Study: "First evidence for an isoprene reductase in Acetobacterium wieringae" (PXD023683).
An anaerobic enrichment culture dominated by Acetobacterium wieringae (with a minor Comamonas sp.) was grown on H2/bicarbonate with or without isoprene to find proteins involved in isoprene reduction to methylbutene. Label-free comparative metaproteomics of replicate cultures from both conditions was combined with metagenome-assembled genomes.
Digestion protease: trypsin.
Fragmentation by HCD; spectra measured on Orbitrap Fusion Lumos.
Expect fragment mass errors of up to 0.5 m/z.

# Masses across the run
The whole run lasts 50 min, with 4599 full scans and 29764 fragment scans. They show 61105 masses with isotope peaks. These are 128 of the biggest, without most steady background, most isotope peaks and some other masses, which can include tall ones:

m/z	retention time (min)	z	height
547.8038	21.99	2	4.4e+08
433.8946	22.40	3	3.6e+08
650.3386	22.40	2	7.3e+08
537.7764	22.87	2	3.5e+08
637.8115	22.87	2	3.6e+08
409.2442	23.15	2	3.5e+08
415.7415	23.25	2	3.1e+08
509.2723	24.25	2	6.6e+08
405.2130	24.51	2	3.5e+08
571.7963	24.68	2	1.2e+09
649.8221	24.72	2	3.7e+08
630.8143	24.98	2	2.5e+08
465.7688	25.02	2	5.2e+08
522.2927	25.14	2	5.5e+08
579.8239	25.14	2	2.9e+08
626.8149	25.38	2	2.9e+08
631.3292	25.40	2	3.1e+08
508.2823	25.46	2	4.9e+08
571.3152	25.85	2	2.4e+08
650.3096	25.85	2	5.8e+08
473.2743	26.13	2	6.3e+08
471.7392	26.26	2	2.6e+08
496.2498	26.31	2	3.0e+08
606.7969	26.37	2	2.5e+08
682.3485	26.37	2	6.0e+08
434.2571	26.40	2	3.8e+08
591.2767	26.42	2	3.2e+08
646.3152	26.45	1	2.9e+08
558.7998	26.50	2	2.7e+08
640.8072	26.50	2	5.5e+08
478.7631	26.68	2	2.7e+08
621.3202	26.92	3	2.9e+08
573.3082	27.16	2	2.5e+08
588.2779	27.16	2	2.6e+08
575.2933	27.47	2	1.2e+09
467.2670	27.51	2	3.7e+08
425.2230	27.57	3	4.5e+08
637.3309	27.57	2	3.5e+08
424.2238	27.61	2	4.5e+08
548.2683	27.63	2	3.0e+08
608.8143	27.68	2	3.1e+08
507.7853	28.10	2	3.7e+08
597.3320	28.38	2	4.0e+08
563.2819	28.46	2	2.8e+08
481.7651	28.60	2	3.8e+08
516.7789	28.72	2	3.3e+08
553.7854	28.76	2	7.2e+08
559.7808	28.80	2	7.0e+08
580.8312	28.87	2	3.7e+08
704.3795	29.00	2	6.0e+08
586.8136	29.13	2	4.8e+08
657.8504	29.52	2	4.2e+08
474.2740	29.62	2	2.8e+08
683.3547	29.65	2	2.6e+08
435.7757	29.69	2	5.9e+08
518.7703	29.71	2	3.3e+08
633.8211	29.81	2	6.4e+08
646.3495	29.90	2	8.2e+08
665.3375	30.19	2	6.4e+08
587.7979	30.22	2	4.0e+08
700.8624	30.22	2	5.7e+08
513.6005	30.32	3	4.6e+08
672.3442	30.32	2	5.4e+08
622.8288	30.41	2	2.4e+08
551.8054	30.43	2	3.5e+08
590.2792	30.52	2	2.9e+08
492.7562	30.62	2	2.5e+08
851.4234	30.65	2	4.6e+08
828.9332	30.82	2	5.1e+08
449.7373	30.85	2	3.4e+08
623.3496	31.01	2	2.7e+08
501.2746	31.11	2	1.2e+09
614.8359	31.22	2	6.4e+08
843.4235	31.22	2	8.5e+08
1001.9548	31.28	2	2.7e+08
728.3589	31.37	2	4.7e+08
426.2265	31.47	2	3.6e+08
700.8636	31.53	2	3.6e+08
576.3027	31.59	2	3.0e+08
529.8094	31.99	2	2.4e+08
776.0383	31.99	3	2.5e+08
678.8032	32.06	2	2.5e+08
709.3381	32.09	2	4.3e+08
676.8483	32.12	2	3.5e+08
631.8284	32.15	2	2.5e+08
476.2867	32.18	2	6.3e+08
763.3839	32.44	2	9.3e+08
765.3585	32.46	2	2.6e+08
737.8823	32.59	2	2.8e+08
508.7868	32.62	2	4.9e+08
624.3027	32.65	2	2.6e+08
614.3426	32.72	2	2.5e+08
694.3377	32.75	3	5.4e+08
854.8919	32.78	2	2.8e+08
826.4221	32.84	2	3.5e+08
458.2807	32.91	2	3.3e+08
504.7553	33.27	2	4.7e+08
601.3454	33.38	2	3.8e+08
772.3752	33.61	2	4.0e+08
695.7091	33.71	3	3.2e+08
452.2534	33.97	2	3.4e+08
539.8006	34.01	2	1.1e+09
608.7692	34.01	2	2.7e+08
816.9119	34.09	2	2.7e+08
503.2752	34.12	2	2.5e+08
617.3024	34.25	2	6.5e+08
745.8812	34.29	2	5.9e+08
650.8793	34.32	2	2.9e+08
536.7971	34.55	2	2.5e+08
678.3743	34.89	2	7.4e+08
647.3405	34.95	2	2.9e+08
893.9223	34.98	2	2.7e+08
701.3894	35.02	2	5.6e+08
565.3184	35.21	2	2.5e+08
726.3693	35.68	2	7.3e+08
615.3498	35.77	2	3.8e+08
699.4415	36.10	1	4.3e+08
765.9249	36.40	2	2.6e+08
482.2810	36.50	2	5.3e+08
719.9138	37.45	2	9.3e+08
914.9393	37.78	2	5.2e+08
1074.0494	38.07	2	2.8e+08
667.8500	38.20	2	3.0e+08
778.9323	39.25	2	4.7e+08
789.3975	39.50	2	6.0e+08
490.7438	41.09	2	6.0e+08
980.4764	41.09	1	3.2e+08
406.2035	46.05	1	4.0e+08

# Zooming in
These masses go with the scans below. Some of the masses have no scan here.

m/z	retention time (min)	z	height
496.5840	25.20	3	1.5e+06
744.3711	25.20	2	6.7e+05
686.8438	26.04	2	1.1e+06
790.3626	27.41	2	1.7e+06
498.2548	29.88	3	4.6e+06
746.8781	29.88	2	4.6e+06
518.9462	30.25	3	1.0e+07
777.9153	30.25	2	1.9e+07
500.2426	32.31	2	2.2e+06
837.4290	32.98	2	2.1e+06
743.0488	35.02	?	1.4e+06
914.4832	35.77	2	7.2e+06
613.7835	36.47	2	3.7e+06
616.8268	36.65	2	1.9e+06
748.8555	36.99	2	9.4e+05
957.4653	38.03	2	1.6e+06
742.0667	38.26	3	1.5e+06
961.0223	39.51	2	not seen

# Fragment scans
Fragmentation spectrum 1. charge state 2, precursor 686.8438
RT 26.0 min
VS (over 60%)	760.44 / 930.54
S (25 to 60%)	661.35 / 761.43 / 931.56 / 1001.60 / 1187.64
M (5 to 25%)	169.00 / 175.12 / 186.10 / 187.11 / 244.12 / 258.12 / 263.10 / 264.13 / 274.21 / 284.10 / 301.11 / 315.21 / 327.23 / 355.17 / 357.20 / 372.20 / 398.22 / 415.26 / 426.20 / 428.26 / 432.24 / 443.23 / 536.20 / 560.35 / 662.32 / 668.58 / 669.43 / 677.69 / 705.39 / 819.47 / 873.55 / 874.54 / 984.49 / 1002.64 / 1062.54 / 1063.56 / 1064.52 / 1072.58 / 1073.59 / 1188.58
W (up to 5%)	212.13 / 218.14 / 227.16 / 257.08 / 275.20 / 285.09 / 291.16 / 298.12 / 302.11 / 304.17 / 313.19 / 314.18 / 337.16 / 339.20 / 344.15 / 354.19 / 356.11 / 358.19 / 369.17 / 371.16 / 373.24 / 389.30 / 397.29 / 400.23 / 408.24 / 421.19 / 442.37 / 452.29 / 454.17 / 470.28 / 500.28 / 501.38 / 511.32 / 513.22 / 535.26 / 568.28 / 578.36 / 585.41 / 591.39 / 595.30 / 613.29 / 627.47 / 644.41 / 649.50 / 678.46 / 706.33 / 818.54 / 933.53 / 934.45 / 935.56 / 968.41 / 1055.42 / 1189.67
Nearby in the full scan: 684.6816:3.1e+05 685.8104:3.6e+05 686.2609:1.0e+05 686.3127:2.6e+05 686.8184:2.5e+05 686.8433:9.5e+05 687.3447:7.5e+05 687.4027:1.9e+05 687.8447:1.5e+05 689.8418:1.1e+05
Fragment matches:
175.12 → y1+ +R
304.17 → y2+ +E
432.24 → y3+ +Q
560.35 → y4+ +Q
661.35 → y5+ +T
760.44 → y6+ +V
873.55 → y7+ +I
930.54 → y8+ +G
1001.60 → y9+ +A
1072.58 → y10+ +A
1187.64 → y11+ +D
186.10 → b2+ +GQ
301.11 → b3+ +D
372.20 → b4+ +A
443.23 → b5+ +A
500.28 → b6+ +G
613.29 → b7+ +I
644.41 → y5-NH3+
169.00 → b2-NH3+
284.10 → b3-NH3+
354.19 → b4-H2O+
355.17 → b4-NH3+
426.20 → b5-NH3+
595.30 → b7-H2O+
344.15 → a4+
662.32 → y5+ iso1
761.43 → y6+ iso1
874.54 → y7+ iso1
931.56 → y8+ iso1
1002.64 → y9+ iso1
1073.59 → y10+ iso1
1188.58 → y11+ iso1
Peptide candidates:
1) GQDAAGIVTQQER (99%)

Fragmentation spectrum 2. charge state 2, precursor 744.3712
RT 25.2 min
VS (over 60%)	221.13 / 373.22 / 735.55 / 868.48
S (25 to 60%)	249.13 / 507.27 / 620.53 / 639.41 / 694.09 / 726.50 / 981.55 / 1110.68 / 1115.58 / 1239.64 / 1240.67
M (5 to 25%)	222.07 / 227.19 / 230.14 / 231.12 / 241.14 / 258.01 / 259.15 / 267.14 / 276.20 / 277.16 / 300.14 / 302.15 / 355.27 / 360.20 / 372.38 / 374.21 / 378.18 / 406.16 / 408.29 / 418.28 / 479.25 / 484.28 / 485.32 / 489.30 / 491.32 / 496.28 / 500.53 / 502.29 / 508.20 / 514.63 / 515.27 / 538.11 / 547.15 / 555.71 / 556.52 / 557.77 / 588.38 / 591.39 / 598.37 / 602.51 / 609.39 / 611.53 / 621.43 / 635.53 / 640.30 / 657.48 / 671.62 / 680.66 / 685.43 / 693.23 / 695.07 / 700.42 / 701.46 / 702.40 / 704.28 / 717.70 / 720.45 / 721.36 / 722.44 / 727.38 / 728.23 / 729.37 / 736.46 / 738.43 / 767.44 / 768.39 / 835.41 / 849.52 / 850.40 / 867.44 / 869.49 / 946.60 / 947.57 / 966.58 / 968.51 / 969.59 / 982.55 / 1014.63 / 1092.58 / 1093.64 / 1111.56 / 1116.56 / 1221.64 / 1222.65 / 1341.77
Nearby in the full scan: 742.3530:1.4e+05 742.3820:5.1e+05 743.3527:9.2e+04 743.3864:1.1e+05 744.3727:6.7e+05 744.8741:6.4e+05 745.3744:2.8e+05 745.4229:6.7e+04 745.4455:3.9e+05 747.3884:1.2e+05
Fragment matches:
276.20 → y2+ +EK
373.22 → y3+ +P
502.29 → y4+ +E
639.41 → y5+ +H
767.44 → y6+ +K
868.48 → y7+ +T
981.55 → y8+ +I
491.32 → y8++
1110.68 → y9+ +E
1239.64 → y10+ +E
620.53 → y10++
694.09 → y11++ +F
249.13 → b2+ +TF
378.18 → b3+ +E
507.27 → b4+ +E
849.52 → b7+ +ITK
1115.58 → b9+ +HE
1341.77 → b11+ +PE
259.15 → y2-NH3+
355.27 → y3-H2O+
484.28 → y4-H2O+
1092.58 → y9-H2O+
1221.64 → y10-H2O+
231.12 → b2-H2O+
360.20 → b3-H2O+
489.30 → b4-H2O+
968.51 → b8-H2O+
221.13 → a2+
479.25 → a4+
735.55 → p-H2O++
374.21 → y3+ iso1
508.20 → b4+ iso1
640.30 → y5+ iso1
869.49 → y7+ iso1
969.59 → b8-H2O+ iso1
982.55 → y8+ iso1
1111.56 → y9+ iso1
1116.56 → b9+ iso1
1240.67 → y10+ iso1
Peptide candidates:
1) TFEEITKHEPEK (99%)

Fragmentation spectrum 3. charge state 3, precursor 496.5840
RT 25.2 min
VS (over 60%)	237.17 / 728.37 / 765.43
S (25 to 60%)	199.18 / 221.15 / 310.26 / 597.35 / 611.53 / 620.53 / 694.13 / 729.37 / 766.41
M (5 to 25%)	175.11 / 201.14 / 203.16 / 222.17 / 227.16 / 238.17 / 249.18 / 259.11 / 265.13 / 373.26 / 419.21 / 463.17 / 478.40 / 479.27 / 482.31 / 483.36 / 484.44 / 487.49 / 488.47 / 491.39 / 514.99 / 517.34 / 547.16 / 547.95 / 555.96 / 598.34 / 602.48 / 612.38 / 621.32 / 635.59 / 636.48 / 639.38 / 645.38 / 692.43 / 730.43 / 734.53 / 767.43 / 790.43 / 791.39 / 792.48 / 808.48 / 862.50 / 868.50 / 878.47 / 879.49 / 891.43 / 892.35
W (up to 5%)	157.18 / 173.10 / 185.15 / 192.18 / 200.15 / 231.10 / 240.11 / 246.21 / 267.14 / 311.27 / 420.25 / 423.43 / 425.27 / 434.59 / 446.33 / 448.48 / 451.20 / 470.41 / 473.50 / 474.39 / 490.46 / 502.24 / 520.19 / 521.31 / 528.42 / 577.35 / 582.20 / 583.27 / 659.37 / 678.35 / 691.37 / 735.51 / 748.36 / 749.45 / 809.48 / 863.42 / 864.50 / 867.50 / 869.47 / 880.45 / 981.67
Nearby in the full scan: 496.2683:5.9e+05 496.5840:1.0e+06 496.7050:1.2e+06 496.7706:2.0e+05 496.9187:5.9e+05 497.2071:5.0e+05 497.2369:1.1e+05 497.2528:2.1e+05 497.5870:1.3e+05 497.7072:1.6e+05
Same neutral mass as scan 2, in a different charge state and at about the same time. Recurring here: that scan's y3+, y4+, y5+, y7+, y8+, y8++, y10++ and y11++.
Fragment matches:
373.26 → y3+ +PEK
502.24 → y4+ +E
639.38 → y5+ +H
868.50 → y7+ +TK
981.67 → y8+ +I
491.39 → y8++
555.96 → y9++ +E
620.53 → y10++ +E
694.13 → y11++ +F
249.18 → b2+ +TF
482.31 → y8-H2O++
611.53 → y10-H2O++
221.15 → a2+
479.27 → a4+
869.47 → y7+ iso1
Peptide candidates:
1) TFEEITKHEPEK (99%)

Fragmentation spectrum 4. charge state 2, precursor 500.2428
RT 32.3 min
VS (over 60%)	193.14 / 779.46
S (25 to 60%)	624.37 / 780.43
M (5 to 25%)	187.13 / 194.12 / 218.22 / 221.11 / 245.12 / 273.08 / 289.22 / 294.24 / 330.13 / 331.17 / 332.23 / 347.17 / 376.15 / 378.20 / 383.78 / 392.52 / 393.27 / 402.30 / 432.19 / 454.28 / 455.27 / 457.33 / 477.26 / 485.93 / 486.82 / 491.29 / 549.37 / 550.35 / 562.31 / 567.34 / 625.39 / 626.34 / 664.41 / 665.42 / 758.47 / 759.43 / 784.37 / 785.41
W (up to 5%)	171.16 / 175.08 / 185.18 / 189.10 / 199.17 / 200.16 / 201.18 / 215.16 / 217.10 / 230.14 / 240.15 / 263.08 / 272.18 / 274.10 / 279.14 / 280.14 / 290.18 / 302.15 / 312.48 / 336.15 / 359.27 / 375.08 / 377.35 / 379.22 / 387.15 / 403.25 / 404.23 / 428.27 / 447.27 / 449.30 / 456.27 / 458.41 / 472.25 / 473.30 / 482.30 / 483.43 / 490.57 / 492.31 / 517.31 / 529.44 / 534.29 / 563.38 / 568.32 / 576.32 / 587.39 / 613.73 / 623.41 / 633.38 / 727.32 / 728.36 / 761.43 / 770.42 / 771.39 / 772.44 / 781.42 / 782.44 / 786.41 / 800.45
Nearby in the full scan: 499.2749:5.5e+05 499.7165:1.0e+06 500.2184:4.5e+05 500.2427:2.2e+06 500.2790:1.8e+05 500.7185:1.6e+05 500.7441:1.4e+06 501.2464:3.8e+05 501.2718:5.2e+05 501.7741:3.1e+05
Fragment matches:
218.22 → y2+ +AK
289.22 → y3+ +A
402.30 → y4+ +L
549.37 → y5+ +F
664.41 → y6+ +D
779.46 → y7+ +D
221.11 → b2+ +GY
336.15 → b3+ +D
782.44 → b7+
201.18 → y2-NH3+
272.18 → y3-NH3+
761.43 → y7-H2O+
193.14 → a2+
491.29 → p-H2O++
403.25 → y4+ iso1
550.35 → y5+ iso1
665.42 → y6+ iso1
780.43 → y7+ iso1
Peptide candidates:
1) GYDDFLAAK (80%)

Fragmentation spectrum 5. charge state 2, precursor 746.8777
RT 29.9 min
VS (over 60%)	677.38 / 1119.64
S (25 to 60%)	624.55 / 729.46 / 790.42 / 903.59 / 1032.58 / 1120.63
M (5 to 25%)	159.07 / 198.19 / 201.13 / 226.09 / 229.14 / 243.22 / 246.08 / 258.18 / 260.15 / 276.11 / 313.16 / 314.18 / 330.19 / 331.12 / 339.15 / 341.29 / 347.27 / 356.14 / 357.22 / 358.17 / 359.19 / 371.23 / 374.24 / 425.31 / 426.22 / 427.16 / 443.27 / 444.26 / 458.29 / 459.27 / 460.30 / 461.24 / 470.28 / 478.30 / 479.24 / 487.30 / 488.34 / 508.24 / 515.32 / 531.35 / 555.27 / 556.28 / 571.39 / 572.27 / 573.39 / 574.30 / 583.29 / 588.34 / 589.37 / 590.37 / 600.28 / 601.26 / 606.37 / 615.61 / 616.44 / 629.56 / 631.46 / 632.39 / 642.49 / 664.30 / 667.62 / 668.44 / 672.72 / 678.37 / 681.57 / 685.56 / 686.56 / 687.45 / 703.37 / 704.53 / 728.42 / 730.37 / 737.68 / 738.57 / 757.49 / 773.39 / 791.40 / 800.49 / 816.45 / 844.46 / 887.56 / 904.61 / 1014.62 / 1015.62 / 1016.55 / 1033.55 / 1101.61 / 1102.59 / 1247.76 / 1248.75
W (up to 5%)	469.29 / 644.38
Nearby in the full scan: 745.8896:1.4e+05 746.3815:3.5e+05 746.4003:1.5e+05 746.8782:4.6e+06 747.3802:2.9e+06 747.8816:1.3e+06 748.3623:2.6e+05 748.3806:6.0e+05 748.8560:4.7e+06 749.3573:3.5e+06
Fragment matches:
276.11 → y2+ +EK
347.27 → y3+ +A
478.30 → y4+ +M
606.37 → y5+ +Q
677.38 → y6+ +A
790.42 → y7+ +I
903.59 → y8+ +L
1032.58 → y9+ +E
1119.64 → y10+ +S
1247.76 → y11+ +K
624.55 → y11++
681.57 → y12++ +N
246.08 → b2+ +MN
374.24 → b3+ +K
461.24 → b4+ +S
703.37 → b6+ +EL
816.45 → b7+ +I
887.56 → b8+ +A
1015.62 → b9+ +Q
258.18 → y2-H2O+
588.34 → y5-H2O+
589.37 → y5-NH3+
1014.62 → y9-H2O+
1101.61 → y10-H2O+
229.14 → b2-NH3+
356.14 → b3-H2O+
357.22 → b3-NH3+
443.27 → b4-H2O+
572.27 → b5-H2O+
330.19 → y3-NH3+ or y6-H2O++
479.24 → y4+ iso1
678.37 → y6+ iso1
704.53 → b6+ iso1
791.40 → y7+ iso1
904.61 → y8+ iso1
1016.55 → b9+ iso1
1033.55 → y9+ iso1
1120.63 → y10+ iso1
1248.75 → y11+ iso1
Peptide candidates:
1) MNKSELIAQMAEK (99%)

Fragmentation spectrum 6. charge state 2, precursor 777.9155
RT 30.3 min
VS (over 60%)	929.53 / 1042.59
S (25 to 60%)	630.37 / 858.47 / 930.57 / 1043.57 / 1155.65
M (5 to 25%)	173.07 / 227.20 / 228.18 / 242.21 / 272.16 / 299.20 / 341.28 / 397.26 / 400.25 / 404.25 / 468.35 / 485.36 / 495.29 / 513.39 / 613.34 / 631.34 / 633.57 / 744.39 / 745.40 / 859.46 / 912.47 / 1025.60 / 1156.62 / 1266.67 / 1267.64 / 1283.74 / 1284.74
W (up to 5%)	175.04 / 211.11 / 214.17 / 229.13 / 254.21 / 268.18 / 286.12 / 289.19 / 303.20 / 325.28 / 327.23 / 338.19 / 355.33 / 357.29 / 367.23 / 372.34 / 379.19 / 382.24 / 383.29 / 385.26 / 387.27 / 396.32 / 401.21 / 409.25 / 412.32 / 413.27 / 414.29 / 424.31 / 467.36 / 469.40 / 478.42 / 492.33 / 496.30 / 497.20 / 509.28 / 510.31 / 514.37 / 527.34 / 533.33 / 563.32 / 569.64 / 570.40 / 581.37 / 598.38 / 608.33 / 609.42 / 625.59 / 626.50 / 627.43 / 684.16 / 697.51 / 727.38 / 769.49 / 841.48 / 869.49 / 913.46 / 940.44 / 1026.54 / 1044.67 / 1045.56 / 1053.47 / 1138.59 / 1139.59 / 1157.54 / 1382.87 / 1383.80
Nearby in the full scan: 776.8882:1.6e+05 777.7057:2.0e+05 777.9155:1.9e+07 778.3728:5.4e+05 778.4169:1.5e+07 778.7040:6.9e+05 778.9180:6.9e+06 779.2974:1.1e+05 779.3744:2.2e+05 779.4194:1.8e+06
Fragment matches:
175.04 → y1+ +R
303.20 → y2+ +Q
404.25 → y3+ +T
533.33 → y4+ +E
630.37 → y5+ +P
744.39 → y6+ +N
858.47 → y7+ +N
929.53 → y8+ +A
1042.59 → y9+ +I
1155.65 → y10+ +L
1283.74 → y11+ +Q
1382.87 → y12+ +V
173.07 → b2+ +TA
272.16 → b3+ +V
400.25 → b4+ +Q
513.39 → b5+ +L
626.50 → b6+ +I
697.51 → b7+ +A
286.12 → y2-NH3+
613.34 → y5-NH3+
841.48 → y7-NH3+
912.47 → y8-NH3+
1025.60 → y9-NH3+
1138.59 → y10-NH3+
1266.67 → y11-NH3+
633.57 → y11-H2O++
382.24 → b4-H2O+
495.29 → b5-H2O+
608.33 → b6-H2O+
485.36 → a5+
401.21 → b4+ iso1
514.37 → b5+ iso1
627.43 → b6+ iso1
631.34 → y5+ iso1
745.40 → y6+ iso1
859.46 → y7+ iso1
913.46 → y8-NH3+ iso1
930.57 → y8+ iso1
1026.54 → y9-NH3+ iso1
1043.57 → y9+ iso1
1139.59 → y10-NH3+ iso1
1156.62 → y10+ iso1
1267.64 → y11-NH3+ iso1
1284.74 → y11+ iso1
1383.80 → y12+ iso1
Peptide candidates:
1) TAVQLIANNPETQR (99%)

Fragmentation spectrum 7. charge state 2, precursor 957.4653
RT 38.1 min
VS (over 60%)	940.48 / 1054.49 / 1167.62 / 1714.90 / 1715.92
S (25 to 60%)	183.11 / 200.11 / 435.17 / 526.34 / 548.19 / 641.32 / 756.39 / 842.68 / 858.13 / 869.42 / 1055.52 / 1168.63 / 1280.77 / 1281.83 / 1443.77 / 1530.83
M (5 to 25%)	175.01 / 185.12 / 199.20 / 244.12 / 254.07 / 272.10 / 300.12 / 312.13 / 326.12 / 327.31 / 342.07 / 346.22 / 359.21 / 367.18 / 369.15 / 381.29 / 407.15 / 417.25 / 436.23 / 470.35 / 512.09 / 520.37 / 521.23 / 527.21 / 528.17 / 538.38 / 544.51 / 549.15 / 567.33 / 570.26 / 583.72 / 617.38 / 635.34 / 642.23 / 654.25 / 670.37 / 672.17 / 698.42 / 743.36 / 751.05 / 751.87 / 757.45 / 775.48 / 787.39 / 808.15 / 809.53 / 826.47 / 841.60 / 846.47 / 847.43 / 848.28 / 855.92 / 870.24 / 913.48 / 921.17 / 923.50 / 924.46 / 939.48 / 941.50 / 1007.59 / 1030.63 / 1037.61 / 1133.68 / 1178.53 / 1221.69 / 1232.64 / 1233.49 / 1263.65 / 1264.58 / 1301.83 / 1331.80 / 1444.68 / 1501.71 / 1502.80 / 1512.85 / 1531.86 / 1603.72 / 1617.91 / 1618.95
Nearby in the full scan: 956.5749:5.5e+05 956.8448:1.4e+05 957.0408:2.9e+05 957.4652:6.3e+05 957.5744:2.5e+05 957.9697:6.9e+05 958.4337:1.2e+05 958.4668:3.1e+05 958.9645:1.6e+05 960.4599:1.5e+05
Fragment matches:
526.34 → y4+
641.32 → y5+ +D
756.39 → y6+ +D
869.42 → y7+ +I
940.48 → y8+ +A
1054.49 → y9+ +N
1167.62 → y10+ +L
1280.77 → y11+ +L
1443.77 → y12+ +Y
1530.83 → y13+ +S
1617.91 → y14+ +S
809.53 → y14++
1714.90 → y15+ +P
858.13 → y15++
200.11 → b2+ +AQ
923.50 → y8-NH3+
1263.65 → y11-NH3+
183.11 → b2-NH3+
367.18 → b4-NH3+
617.38 → b6-NH3+
527.21 → y4+ iso1
642.23 → y5+ iso1
757.45 → y6+ iso1
870.24 → y7+ iso1
941.50 → y8+ iso1
1055.52 → y9+ iso1
1168.63 → y10+ iso1
1264.58 → y11-NH3+ iso1
1281.83 → y11+ iso1
1444.68 → y12+ iso1
1531.86 → y13+ iso1
1618.95 → y14+ iso1
1715.92 → y15+ iso1
Peptide candidates:
1) AQPSSYLLNAIDDSYTR (99%)

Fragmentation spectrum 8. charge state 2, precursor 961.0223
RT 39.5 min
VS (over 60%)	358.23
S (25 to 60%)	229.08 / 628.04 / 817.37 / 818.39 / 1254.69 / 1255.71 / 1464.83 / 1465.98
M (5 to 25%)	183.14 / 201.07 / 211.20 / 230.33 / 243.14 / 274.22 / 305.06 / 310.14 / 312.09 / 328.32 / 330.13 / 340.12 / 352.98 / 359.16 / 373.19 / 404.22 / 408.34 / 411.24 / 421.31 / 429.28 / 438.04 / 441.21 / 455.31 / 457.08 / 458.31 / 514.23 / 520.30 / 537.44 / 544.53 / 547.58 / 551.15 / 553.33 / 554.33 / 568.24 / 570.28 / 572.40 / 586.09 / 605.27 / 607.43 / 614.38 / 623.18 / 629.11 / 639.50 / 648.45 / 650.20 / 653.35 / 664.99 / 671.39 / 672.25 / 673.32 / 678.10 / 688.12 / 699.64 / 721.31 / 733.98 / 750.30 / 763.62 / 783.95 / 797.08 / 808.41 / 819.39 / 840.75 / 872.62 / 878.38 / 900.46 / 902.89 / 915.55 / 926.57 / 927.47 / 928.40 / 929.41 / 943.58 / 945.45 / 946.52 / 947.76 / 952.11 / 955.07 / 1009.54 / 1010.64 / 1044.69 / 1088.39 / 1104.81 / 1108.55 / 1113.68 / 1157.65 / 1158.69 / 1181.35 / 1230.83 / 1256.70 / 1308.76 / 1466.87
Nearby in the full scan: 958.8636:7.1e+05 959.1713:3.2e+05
Fragment matches:
605.27 → y5+
817.37 → y7+ +PD
945.45 → y8+ +Q
1044.69 → y9+ +V
1157.65 → y10+ +I
1254.69 → y11+ +P
628.04 → y11++
1464.83 → y13+ +PL
229.08 → b2+ +VE
358.23 → b3+ +E
457.08 → b4+ +V
554.33 → b5+ +P
927.47 → y8-H2O+
928.40 → y8-NH3+
211.20 → b2-H2O+
340.12 → b3-H2O+
201.07 → a2+
330.13 → a3+
429.28 → a4+
639.50 → a6+
952.11 → p-H2O++
359.16 → b3+ iso1
818.39 → y7+ iso1
929.41 → y8-NH3+ iso1
946.52 → y8+ iso1
1255.71 → y11+ iso1
1465.98 → y13+ iso1
Peptide candidates:
1) VEEVPLPIVQPDEVMVK (99%)

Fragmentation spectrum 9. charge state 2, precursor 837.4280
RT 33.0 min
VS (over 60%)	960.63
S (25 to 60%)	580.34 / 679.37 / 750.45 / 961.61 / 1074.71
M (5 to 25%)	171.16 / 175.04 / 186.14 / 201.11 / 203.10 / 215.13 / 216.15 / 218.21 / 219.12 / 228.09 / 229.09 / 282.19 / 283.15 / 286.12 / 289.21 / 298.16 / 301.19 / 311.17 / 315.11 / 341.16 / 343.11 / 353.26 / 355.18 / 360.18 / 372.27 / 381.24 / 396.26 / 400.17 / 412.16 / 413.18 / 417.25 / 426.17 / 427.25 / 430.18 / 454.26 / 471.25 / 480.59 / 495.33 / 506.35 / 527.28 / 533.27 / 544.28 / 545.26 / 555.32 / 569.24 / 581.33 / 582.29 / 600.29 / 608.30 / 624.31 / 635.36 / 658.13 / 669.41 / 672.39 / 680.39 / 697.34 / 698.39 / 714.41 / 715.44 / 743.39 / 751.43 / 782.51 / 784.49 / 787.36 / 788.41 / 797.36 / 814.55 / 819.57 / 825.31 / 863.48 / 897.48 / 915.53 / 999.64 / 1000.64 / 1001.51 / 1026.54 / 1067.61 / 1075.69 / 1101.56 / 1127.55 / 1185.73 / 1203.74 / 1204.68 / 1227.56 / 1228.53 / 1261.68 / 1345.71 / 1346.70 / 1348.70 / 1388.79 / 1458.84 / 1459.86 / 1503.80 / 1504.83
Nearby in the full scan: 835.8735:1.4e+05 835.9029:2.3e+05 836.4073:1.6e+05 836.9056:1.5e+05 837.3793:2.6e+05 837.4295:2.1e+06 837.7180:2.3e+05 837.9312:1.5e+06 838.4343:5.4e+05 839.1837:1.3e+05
Fragment matches:
218.21 → y2+ +AK
289.21 → y3+ +A
417.25 → y4+ +Q
580.34 → y5+ +Y
679.37 → y6+ +V
750.45 → y7+ +A
863.48 → y8+ +L
960.63 → y9+ +P
1074.71 → y10+ +N
1203.74 → y11+ +E
1388.79 → y13+ +GQ
1503.80 → y14+ +D
171.16 → b2+ +AV
286.12 → b3+ +D
343.11 → b4+ +G
471.25 → b5+ +Q
600.29 → b6+ +E
714.41 → b7+ +N
201.11 → y2-NH3+
400.17 → y4-NH3+
1185.73 → y11-H2O+
743.39 → y14-H2O++
454.26 → b5-NH3+
697.34 → b7-NH3+
315.11 → a4+
581.33 → y5+ iso1
680.39 → y6+ iso1
698.39 → b7-NH3+ iso1
751.43 → y7+ iso1
961.61 → y9+ iso1
1075.69 → y10+ iso1
1204.68 → y11+ iso1
1504.83 → y14+ iso1
Peptide candidates:
1) AVDGQENPLAVYQAAK (99%)

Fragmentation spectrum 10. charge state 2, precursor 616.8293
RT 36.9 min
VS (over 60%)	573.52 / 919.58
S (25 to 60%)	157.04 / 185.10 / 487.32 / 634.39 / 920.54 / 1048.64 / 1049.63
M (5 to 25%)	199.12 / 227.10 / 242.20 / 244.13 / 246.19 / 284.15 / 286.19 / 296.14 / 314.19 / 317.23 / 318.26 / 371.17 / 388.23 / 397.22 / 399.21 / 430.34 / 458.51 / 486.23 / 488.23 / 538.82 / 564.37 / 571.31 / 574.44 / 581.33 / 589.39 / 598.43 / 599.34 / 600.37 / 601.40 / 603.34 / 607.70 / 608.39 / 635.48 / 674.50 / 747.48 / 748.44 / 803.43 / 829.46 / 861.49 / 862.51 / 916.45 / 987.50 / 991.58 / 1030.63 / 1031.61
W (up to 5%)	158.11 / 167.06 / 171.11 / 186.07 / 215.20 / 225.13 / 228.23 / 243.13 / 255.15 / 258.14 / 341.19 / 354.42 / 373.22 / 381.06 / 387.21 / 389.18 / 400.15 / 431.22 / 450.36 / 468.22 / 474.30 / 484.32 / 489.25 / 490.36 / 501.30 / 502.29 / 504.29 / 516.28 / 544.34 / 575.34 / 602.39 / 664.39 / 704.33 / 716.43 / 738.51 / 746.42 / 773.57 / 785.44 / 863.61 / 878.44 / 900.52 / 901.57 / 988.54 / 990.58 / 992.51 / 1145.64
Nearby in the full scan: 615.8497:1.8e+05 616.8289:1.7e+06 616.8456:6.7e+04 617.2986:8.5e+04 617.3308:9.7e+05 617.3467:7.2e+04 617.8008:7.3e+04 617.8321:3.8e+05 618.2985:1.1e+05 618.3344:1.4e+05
Fragment matches:
246.19 → y2+ +VK
317.23 → y3+ +A
430.34 → y4+ +I
487.32 → y5+ +G
634.39 → y6+ +F
747.48 → y7+ +L
862.51 → y8+ +D
919.58 → y9+ +G
1048.64 → y10+ +E
1145.64 → y11+ +P
573.52 → y11++
185.10 → b2+ +SP
314.19 → b3+ +E
371.17 → b4+ +G
486.23 → b5+ +D
599.34 → b6+ +L
746.42 → b7+ +F
803.43 → b8+ +G
916.45 → b9+ +I
987.50 → b10+ +A
1030.63 → y10-H2O+
564.37 → y11-H2O++
167.06 → b2-H2O+
296.14 → b3-H2O+
468.22 → b5-H2O+
581.33 → b6-H2O+
785.44 → b8-H2O+
157.04 → a2+
286.19 → a3+
571.31 → a6+
488.23 → y5+ iso1
635.48 → y6+ iso1
863.61 → y8+ iso1
920.54 → y9+ iso1
1049.63 → y10+ iso1
Peptide candidates:
1) SPEGDLFGIAVK (99%)

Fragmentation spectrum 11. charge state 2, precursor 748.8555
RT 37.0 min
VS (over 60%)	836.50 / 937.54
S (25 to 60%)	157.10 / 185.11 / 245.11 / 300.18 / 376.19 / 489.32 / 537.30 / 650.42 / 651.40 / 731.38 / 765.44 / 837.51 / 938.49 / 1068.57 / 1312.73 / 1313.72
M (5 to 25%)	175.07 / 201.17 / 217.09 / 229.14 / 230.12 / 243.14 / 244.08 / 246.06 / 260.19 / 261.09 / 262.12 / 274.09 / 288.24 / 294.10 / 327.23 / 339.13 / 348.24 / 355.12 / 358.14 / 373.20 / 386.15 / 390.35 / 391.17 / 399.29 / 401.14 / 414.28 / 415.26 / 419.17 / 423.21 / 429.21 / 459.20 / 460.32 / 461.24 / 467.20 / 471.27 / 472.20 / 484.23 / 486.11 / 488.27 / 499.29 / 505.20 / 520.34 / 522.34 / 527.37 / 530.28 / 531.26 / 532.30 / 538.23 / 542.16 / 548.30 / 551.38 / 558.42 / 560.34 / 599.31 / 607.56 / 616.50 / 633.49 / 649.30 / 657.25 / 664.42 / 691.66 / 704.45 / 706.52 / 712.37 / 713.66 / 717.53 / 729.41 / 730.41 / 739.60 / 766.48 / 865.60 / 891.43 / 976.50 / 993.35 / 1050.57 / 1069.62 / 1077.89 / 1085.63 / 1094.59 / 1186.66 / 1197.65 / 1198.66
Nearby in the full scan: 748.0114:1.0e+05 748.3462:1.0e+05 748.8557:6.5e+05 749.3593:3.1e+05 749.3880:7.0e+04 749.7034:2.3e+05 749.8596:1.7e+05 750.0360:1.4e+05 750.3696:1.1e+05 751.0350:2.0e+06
Fragment matches:
175.07 → y1+ +R
390.35 → y3+ +SQ
537.30 → y4+ +F
650.42 → y5+ +L
765.44 → y6+ +D
836.50 → y7+ +A
937.54 → y8+ +T
1068.57 → y9+ +M
1197.65 → y10+ +E
599.31 → y10++
1312.73 → y11+ +D
185.11 → b2+ +AL
300.18 → b3+ +D
429.21 → b4+ +E
560.34 → b5+ +M
373.20 → y3-NH3+
520.34 → y4-NH3+
1050.57 → y9-H2O+
532.30 → a5+
157.10 → a2+ or y1-H2O+
538.23 → y4+ iso1
766.48 → y6+ iso1
837.51 → y7+ iso1
938.49 → y8+ iso1
1069.62 → y9+ iso1
1198.66 → y10+ iso1
1313.72 → y11+ iso1
Peptide candidates:
1) ALDEMTADLFSQR (98%)

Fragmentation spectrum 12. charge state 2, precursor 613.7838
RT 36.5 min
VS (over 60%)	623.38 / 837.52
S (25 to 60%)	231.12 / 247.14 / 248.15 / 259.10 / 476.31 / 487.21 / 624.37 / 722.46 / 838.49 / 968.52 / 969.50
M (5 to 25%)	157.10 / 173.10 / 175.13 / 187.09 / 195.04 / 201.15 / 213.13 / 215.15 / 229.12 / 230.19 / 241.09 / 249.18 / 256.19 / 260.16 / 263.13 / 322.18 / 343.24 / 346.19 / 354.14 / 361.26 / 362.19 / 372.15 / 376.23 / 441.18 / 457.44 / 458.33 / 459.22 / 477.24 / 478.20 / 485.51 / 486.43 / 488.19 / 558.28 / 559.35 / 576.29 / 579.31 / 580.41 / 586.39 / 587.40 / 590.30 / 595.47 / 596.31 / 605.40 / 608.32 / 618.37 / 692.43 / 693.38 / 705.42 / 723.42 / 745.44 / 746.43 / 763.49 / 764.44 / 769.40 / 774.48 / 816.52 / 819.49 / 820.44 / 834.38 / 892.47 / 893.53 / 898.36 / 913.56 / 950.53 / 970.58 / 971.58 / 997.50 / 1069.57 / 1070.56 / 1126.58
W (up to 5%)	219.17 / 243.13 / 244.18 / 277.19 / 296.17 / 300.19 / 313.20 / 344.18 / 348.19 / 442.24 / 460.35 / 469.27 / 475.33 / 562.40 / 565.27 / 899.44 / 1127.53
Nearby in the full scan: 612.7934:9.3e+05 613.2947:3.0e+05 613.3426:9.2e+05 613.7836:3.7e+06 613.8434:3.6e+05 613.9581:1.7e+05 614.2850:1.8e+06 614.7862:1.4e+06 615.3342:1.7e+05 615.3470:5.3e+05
Fragment matches:
248.15 → y2+ +TK
361.26 → y3+ +L
476.31 → y4+ +D
623.38 → y5+ +F
722.46 → y6+ +V
837.52 → y7+ +D
968.52 → y8+ +M
259.10 → b2+ +EE
230.19 → y2-H2O+
343.24 → y3-H2O+
459.22 → y4-NH3+
705.42 → y6-NH3+
819.49 → y7-H2O+
820.44 → y7-NH3+
950.53 → y8-H2O+
241.09 → b2-H2O+
372.15 → b3-H2O+
487.21 → b4-H2O+
231.12 → a2+
576.29 → a5+
460.35 → y4-NH3+ iso1
488.19 → b4-H2O+ iso1
624.37 → y5+ iso1
723.42 → y6+ iso1
838.49 → y7+ iso1
969.50 → y8+ iso1
Peptide candidates:
1) EEMDVFDLTK (99%)

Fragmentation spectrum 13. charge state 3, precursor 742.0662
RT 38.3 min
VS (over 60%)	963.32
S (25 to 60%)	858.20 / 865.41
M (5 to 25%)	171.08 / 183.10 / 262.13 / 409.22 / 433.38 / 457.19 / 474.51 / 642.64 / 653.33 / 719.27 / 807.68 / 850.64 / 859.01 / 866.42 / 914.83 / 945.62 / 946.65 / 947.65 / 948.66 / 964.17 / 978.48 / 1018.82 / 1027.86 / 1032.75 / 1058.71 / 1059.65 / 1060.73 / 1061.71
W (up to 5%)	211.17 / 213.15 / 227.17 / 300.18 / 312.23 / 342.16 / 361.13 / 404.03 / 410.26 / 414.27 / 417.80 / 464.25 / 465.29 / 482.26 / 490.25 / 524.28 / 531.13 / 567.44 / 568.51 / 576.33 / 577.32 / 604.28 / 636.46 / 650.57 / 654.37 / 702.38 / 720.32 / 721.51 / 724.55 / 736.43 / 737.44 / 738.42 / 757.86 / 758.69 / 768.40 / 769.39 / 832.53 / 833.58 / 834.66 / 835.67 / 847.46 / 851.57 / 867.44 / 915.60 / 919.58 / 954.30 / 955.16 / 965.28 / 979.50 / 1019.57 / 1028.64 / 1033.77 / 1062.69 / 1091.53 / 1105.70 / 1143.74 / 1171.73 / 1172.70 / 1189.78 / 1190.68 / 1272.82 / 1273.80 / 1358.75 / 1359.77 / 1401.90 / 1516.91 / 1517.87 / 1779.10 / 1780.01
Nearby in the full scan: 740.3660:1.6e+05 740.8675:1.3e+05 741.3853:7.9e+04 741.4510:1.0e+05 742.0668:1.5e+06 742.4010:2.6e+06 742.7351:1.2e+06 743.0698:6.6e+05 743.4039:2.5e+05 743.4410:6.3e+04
Fragment matches:
262.13 → y2+ +DK
409.22 → y3+ +F
524.28 → y4+ +D
653.33 → y5+ +E
768.40 → y6+ +D
865.41 → y7+ +P
433.38 → y7++
978.48 → y8+ +L
1091.53 → y9+ +L
1358.75 → y12+ +PGI
757.86 → y13++ +R
858.20 → y15++ +TV
914.83 → y16++ +I
963.32 → y17++ +P
642.64 → y17+++
1027.86 → y18++ +E
171.08 → b2+ +GI
300.18 → b3+ +E
567.44 → b11++
1018.82 → y18-H2O++
945.62 → b9-H2O+
410.26 → y3+ iso1
654.37 → y5+ iso1
769.39 → y6+ iso1
979.50 → y8+ iso1
Peptide candidates:
1) GIEPITVRPGILLPDEDFDK (99%)

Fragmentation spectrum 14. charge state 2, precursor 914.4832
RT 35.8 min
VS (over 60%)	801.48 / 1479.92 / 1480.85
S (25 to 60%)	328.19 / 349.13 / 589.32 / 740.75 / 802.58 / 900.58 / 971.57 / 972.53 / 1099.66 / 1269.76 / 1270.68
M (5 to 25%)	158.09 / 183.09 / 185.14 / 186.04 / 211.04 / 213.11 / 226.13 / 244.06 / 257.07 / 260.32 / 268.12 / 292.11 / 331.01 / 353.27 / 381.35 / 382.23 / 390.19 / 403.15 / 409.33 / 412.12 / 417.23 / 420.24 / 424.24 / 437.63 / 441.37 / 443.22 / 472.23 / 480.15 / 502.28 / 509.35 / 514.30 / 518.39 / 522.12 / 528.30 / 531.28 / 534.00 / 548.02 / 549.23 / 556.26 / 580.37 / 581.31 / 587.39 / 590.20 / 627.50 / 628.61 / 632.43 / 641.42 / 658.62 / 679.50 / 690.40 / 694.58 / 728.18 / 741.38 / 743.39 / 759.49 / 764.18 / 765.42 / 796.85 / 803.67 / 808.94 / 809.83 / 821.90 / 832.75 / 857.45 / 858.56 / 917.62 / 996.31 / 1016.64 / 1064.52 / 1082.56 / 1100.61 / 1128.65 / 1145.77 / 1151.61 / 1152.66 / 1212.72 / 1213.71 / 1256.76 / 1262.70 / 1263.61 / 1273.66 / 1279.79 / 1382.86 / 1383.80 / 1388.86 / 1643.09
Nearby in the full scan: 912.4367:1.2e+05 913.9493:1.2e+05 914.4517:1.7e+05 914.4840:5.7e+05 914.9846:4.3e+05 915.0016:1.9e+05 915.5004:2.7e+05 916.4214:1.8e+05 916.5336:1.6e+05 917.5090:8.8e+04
Fragment matches:
502.28 → y4+
589.32 → y5+ +S
801.48 → y7+ +PD
900.58 → y8+ +V
971.57 → y9+ +A
1099.66 → y10+ +Q
1212.72 → y11+ +L
1269.76 → y12+ +G
1382.86 → y13+ +L
1479.92 → y14+ +P
740.75 → y14++
1643.09 → y15+ +Y
186.04 → b2+ +NA
349.13 → b3+ +Y
1082.56 → y10-NH3+
531.28 → a5+
158.09 → a2+ or y1-NH3+
590.20 → y5+ iso1
802.58 → y7+ iso1
1100.61 → y10+ iso1
1213.71 → y11+ iso1
1270.68 → y12+ iso1
1383.80 → y13+ iso1
1480.85 → y14+ iso1
Peptide candidates:
1) NAYPLGLQAVPDSEVVR (99%)

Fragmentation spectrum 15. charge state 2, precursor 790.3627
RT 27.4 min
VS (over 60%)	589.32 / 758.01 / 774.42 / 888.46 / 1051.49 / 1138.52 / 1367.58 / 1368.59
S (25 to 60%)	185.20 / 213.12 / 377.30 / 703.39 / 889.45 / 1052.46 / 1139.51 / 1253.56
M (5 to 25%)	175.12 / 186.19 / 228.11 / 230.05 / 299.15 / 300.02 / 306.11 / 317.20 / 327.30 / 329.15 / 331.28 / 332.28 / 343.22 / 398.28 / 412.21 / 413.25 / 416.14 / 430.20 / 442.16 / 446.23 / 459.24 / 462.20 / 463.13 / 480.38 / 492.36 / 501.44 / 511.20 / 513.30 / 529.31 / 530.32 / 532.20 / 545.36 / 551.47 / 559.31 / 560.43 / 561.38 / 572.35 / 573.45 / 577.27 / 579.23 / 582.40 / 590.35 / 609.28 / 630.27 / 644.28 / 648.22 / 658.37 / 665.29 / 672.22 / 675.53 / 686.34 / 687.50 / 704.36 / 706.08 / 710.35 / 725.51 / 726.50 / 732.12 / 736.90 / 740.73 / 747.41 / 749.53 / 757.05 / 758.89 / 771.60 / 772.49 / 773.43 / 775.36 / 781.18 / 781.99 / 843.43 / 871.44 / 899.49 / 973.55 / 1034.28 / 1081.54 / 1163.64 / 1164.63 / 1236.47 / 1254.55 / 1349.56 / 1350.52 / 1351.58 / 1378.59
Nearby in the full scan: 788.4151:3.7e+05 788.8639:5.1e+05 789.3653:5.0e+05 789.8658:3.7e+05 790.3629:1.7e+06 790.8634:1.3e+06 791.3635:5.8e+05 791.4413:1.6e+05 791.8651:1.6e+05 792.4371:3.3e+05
Fragment matches:
175.12 → y1+ +R
306.11 → y2+ +M
377.30 → y3+ +A
492.36 → y4+ +D
589.32 → y5+ +P
703.39 → y6+ +N
774.42 → y7+ +A
888.46 → y8+ +N
1051.49 → y9+ +Y
1138.52 → y10+ +S
1253.56 → y11+ +D
1367.58 → y12+ +N
213.12 → b2+ +VI
327.30 → b3+ +N
442.16 → b4+ +D
529.31 → b5+ +S
572.35 → y5-NH3+
686.34 → y6-NH3+
871.44 → y8-NH3+
1236.47 → y11-NH3+
1349.56 → y12-H2O+
1350.52 → y12-NH3+
511.20 → b5-H2O+
973.55 → b9-H2O+
185.20 → a2+
299.15 → a3+
501.44 → a5+
590.35 → y5+ iso1
704.36 → y6+ iso1
775.36 → y7+ iso1
889.45 → y8+ iso1
1052.46 → y9+ iso1
1139.51 → y10+ iso1
1254.55 → y11+ iso1
1351.58 → y12-NH3+ iso1
1368.59 → y12+ iso1
Peptide candidates:
1) VINDSYNANPDAMR (99%)

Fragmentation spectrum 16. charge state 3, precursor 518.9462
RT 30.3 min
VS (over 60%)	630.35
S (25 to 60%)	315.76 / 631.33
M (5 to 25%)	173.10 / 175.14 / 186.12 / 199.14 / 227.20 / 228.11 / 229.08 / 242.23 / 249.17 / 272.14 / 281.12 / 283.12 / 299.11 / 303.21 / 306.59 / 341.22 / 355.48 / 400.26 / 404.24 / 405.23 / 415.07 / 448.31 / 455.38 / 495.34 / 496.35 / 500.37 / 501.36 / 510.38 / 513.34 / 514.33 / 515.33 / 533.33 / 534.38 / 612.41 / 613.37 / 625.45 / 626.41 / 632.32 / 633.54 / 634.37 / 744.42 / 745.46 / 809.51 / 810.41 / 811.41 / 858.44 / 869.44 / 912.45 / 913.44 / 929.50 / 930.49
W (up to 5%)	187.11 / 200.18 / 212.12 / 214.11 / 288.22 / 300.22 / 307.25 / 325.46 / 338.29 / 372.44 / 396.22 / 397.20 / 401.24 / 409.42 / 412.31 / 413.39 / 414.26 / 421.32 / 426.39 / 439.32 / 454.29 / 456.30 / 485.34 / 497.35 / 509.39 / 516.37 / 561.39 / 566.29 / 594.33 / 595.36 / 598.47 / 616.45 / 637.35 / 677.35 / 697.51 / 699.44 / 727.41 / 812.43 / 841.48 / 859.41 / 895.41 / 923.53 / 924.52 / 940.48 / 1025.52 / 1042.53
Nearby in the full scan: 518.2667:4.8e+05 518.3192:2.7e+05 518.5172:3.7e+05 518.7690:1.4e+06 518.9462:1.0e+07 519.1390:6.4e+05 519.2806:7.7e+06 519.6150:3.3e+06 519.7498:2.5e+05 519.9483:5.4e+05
Same neutral mass as scan 6, at another charge and at about the same time. Shared peaks include that scan's y2+, y3+, y4+, y5+, y6+, y7+, y8+ and y9+.
Fragment matches:
175.14 → y1+ +R
303.21 → y2+ +Q
404.24 → y3+ +T
533.33 → y4+ +E
630.35 → y5+ +P
315.76 → y5++
744.42 → y6+ +N
858.44 → y7+ +N
929.50 → y8+ +A
1042.53 → y9+ +I
173.10 → b2+ +TA
272.14 → b3+ +V
400.26 → b4+ +Q
513.34 → b5+ +L
626.41 → b6+ +I
697.51 → b7+ +A
515.33 → y4-H2O+
495.34 → b5-H2O+
401.24 → b4+ iso1
405.23 → y3+ iso1
514.33 → b5+ iso1
516.37 → y4-H2O+ iso1
534.38 → y4+ iso1
631.33 → y5+ iso1
745.46 → y6+ iso1
859.41 → y7+ iso1
930.49 → y8+ iso1
Peptide candidates:
1) TAVQLIANNPETQR (99%)

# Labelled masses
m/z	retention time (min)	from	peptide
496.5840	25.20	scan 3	TFEEITKHEPEK
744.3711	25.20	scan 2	TFEEITKHEPEK
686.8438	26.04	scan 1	GQDAAGIVTQQER
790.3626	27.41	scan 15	VINDSYNANPDAMR
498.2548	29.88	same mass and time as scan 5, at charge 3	MNKSELIAQMAEK
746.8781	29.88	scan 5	MNKSELIAQMAEK
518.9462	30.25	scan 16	TAVQLIANNPETQR
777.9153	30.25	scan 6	TAVQLIANNPETQR
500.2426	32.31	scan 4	GYDDFLAAK (uncertain)
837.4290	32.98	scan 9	AVDGQENPLAVYQAAK
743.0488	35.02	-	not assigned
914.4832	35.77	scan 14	NAYPLGLQAVPDSEVVR
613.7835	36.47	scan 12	EEMDVFDLTK
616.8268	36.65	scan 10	SPEGDLFGIAVK
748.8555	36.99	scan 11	ALDEMTADLFSQR
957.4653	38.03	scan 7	AQPSSYLLNAIDDSYTR
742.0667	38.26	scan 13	GIEPITVRPGILLPDEDFDK
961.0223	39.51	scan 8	VEEVPLPIVQPDEVMVK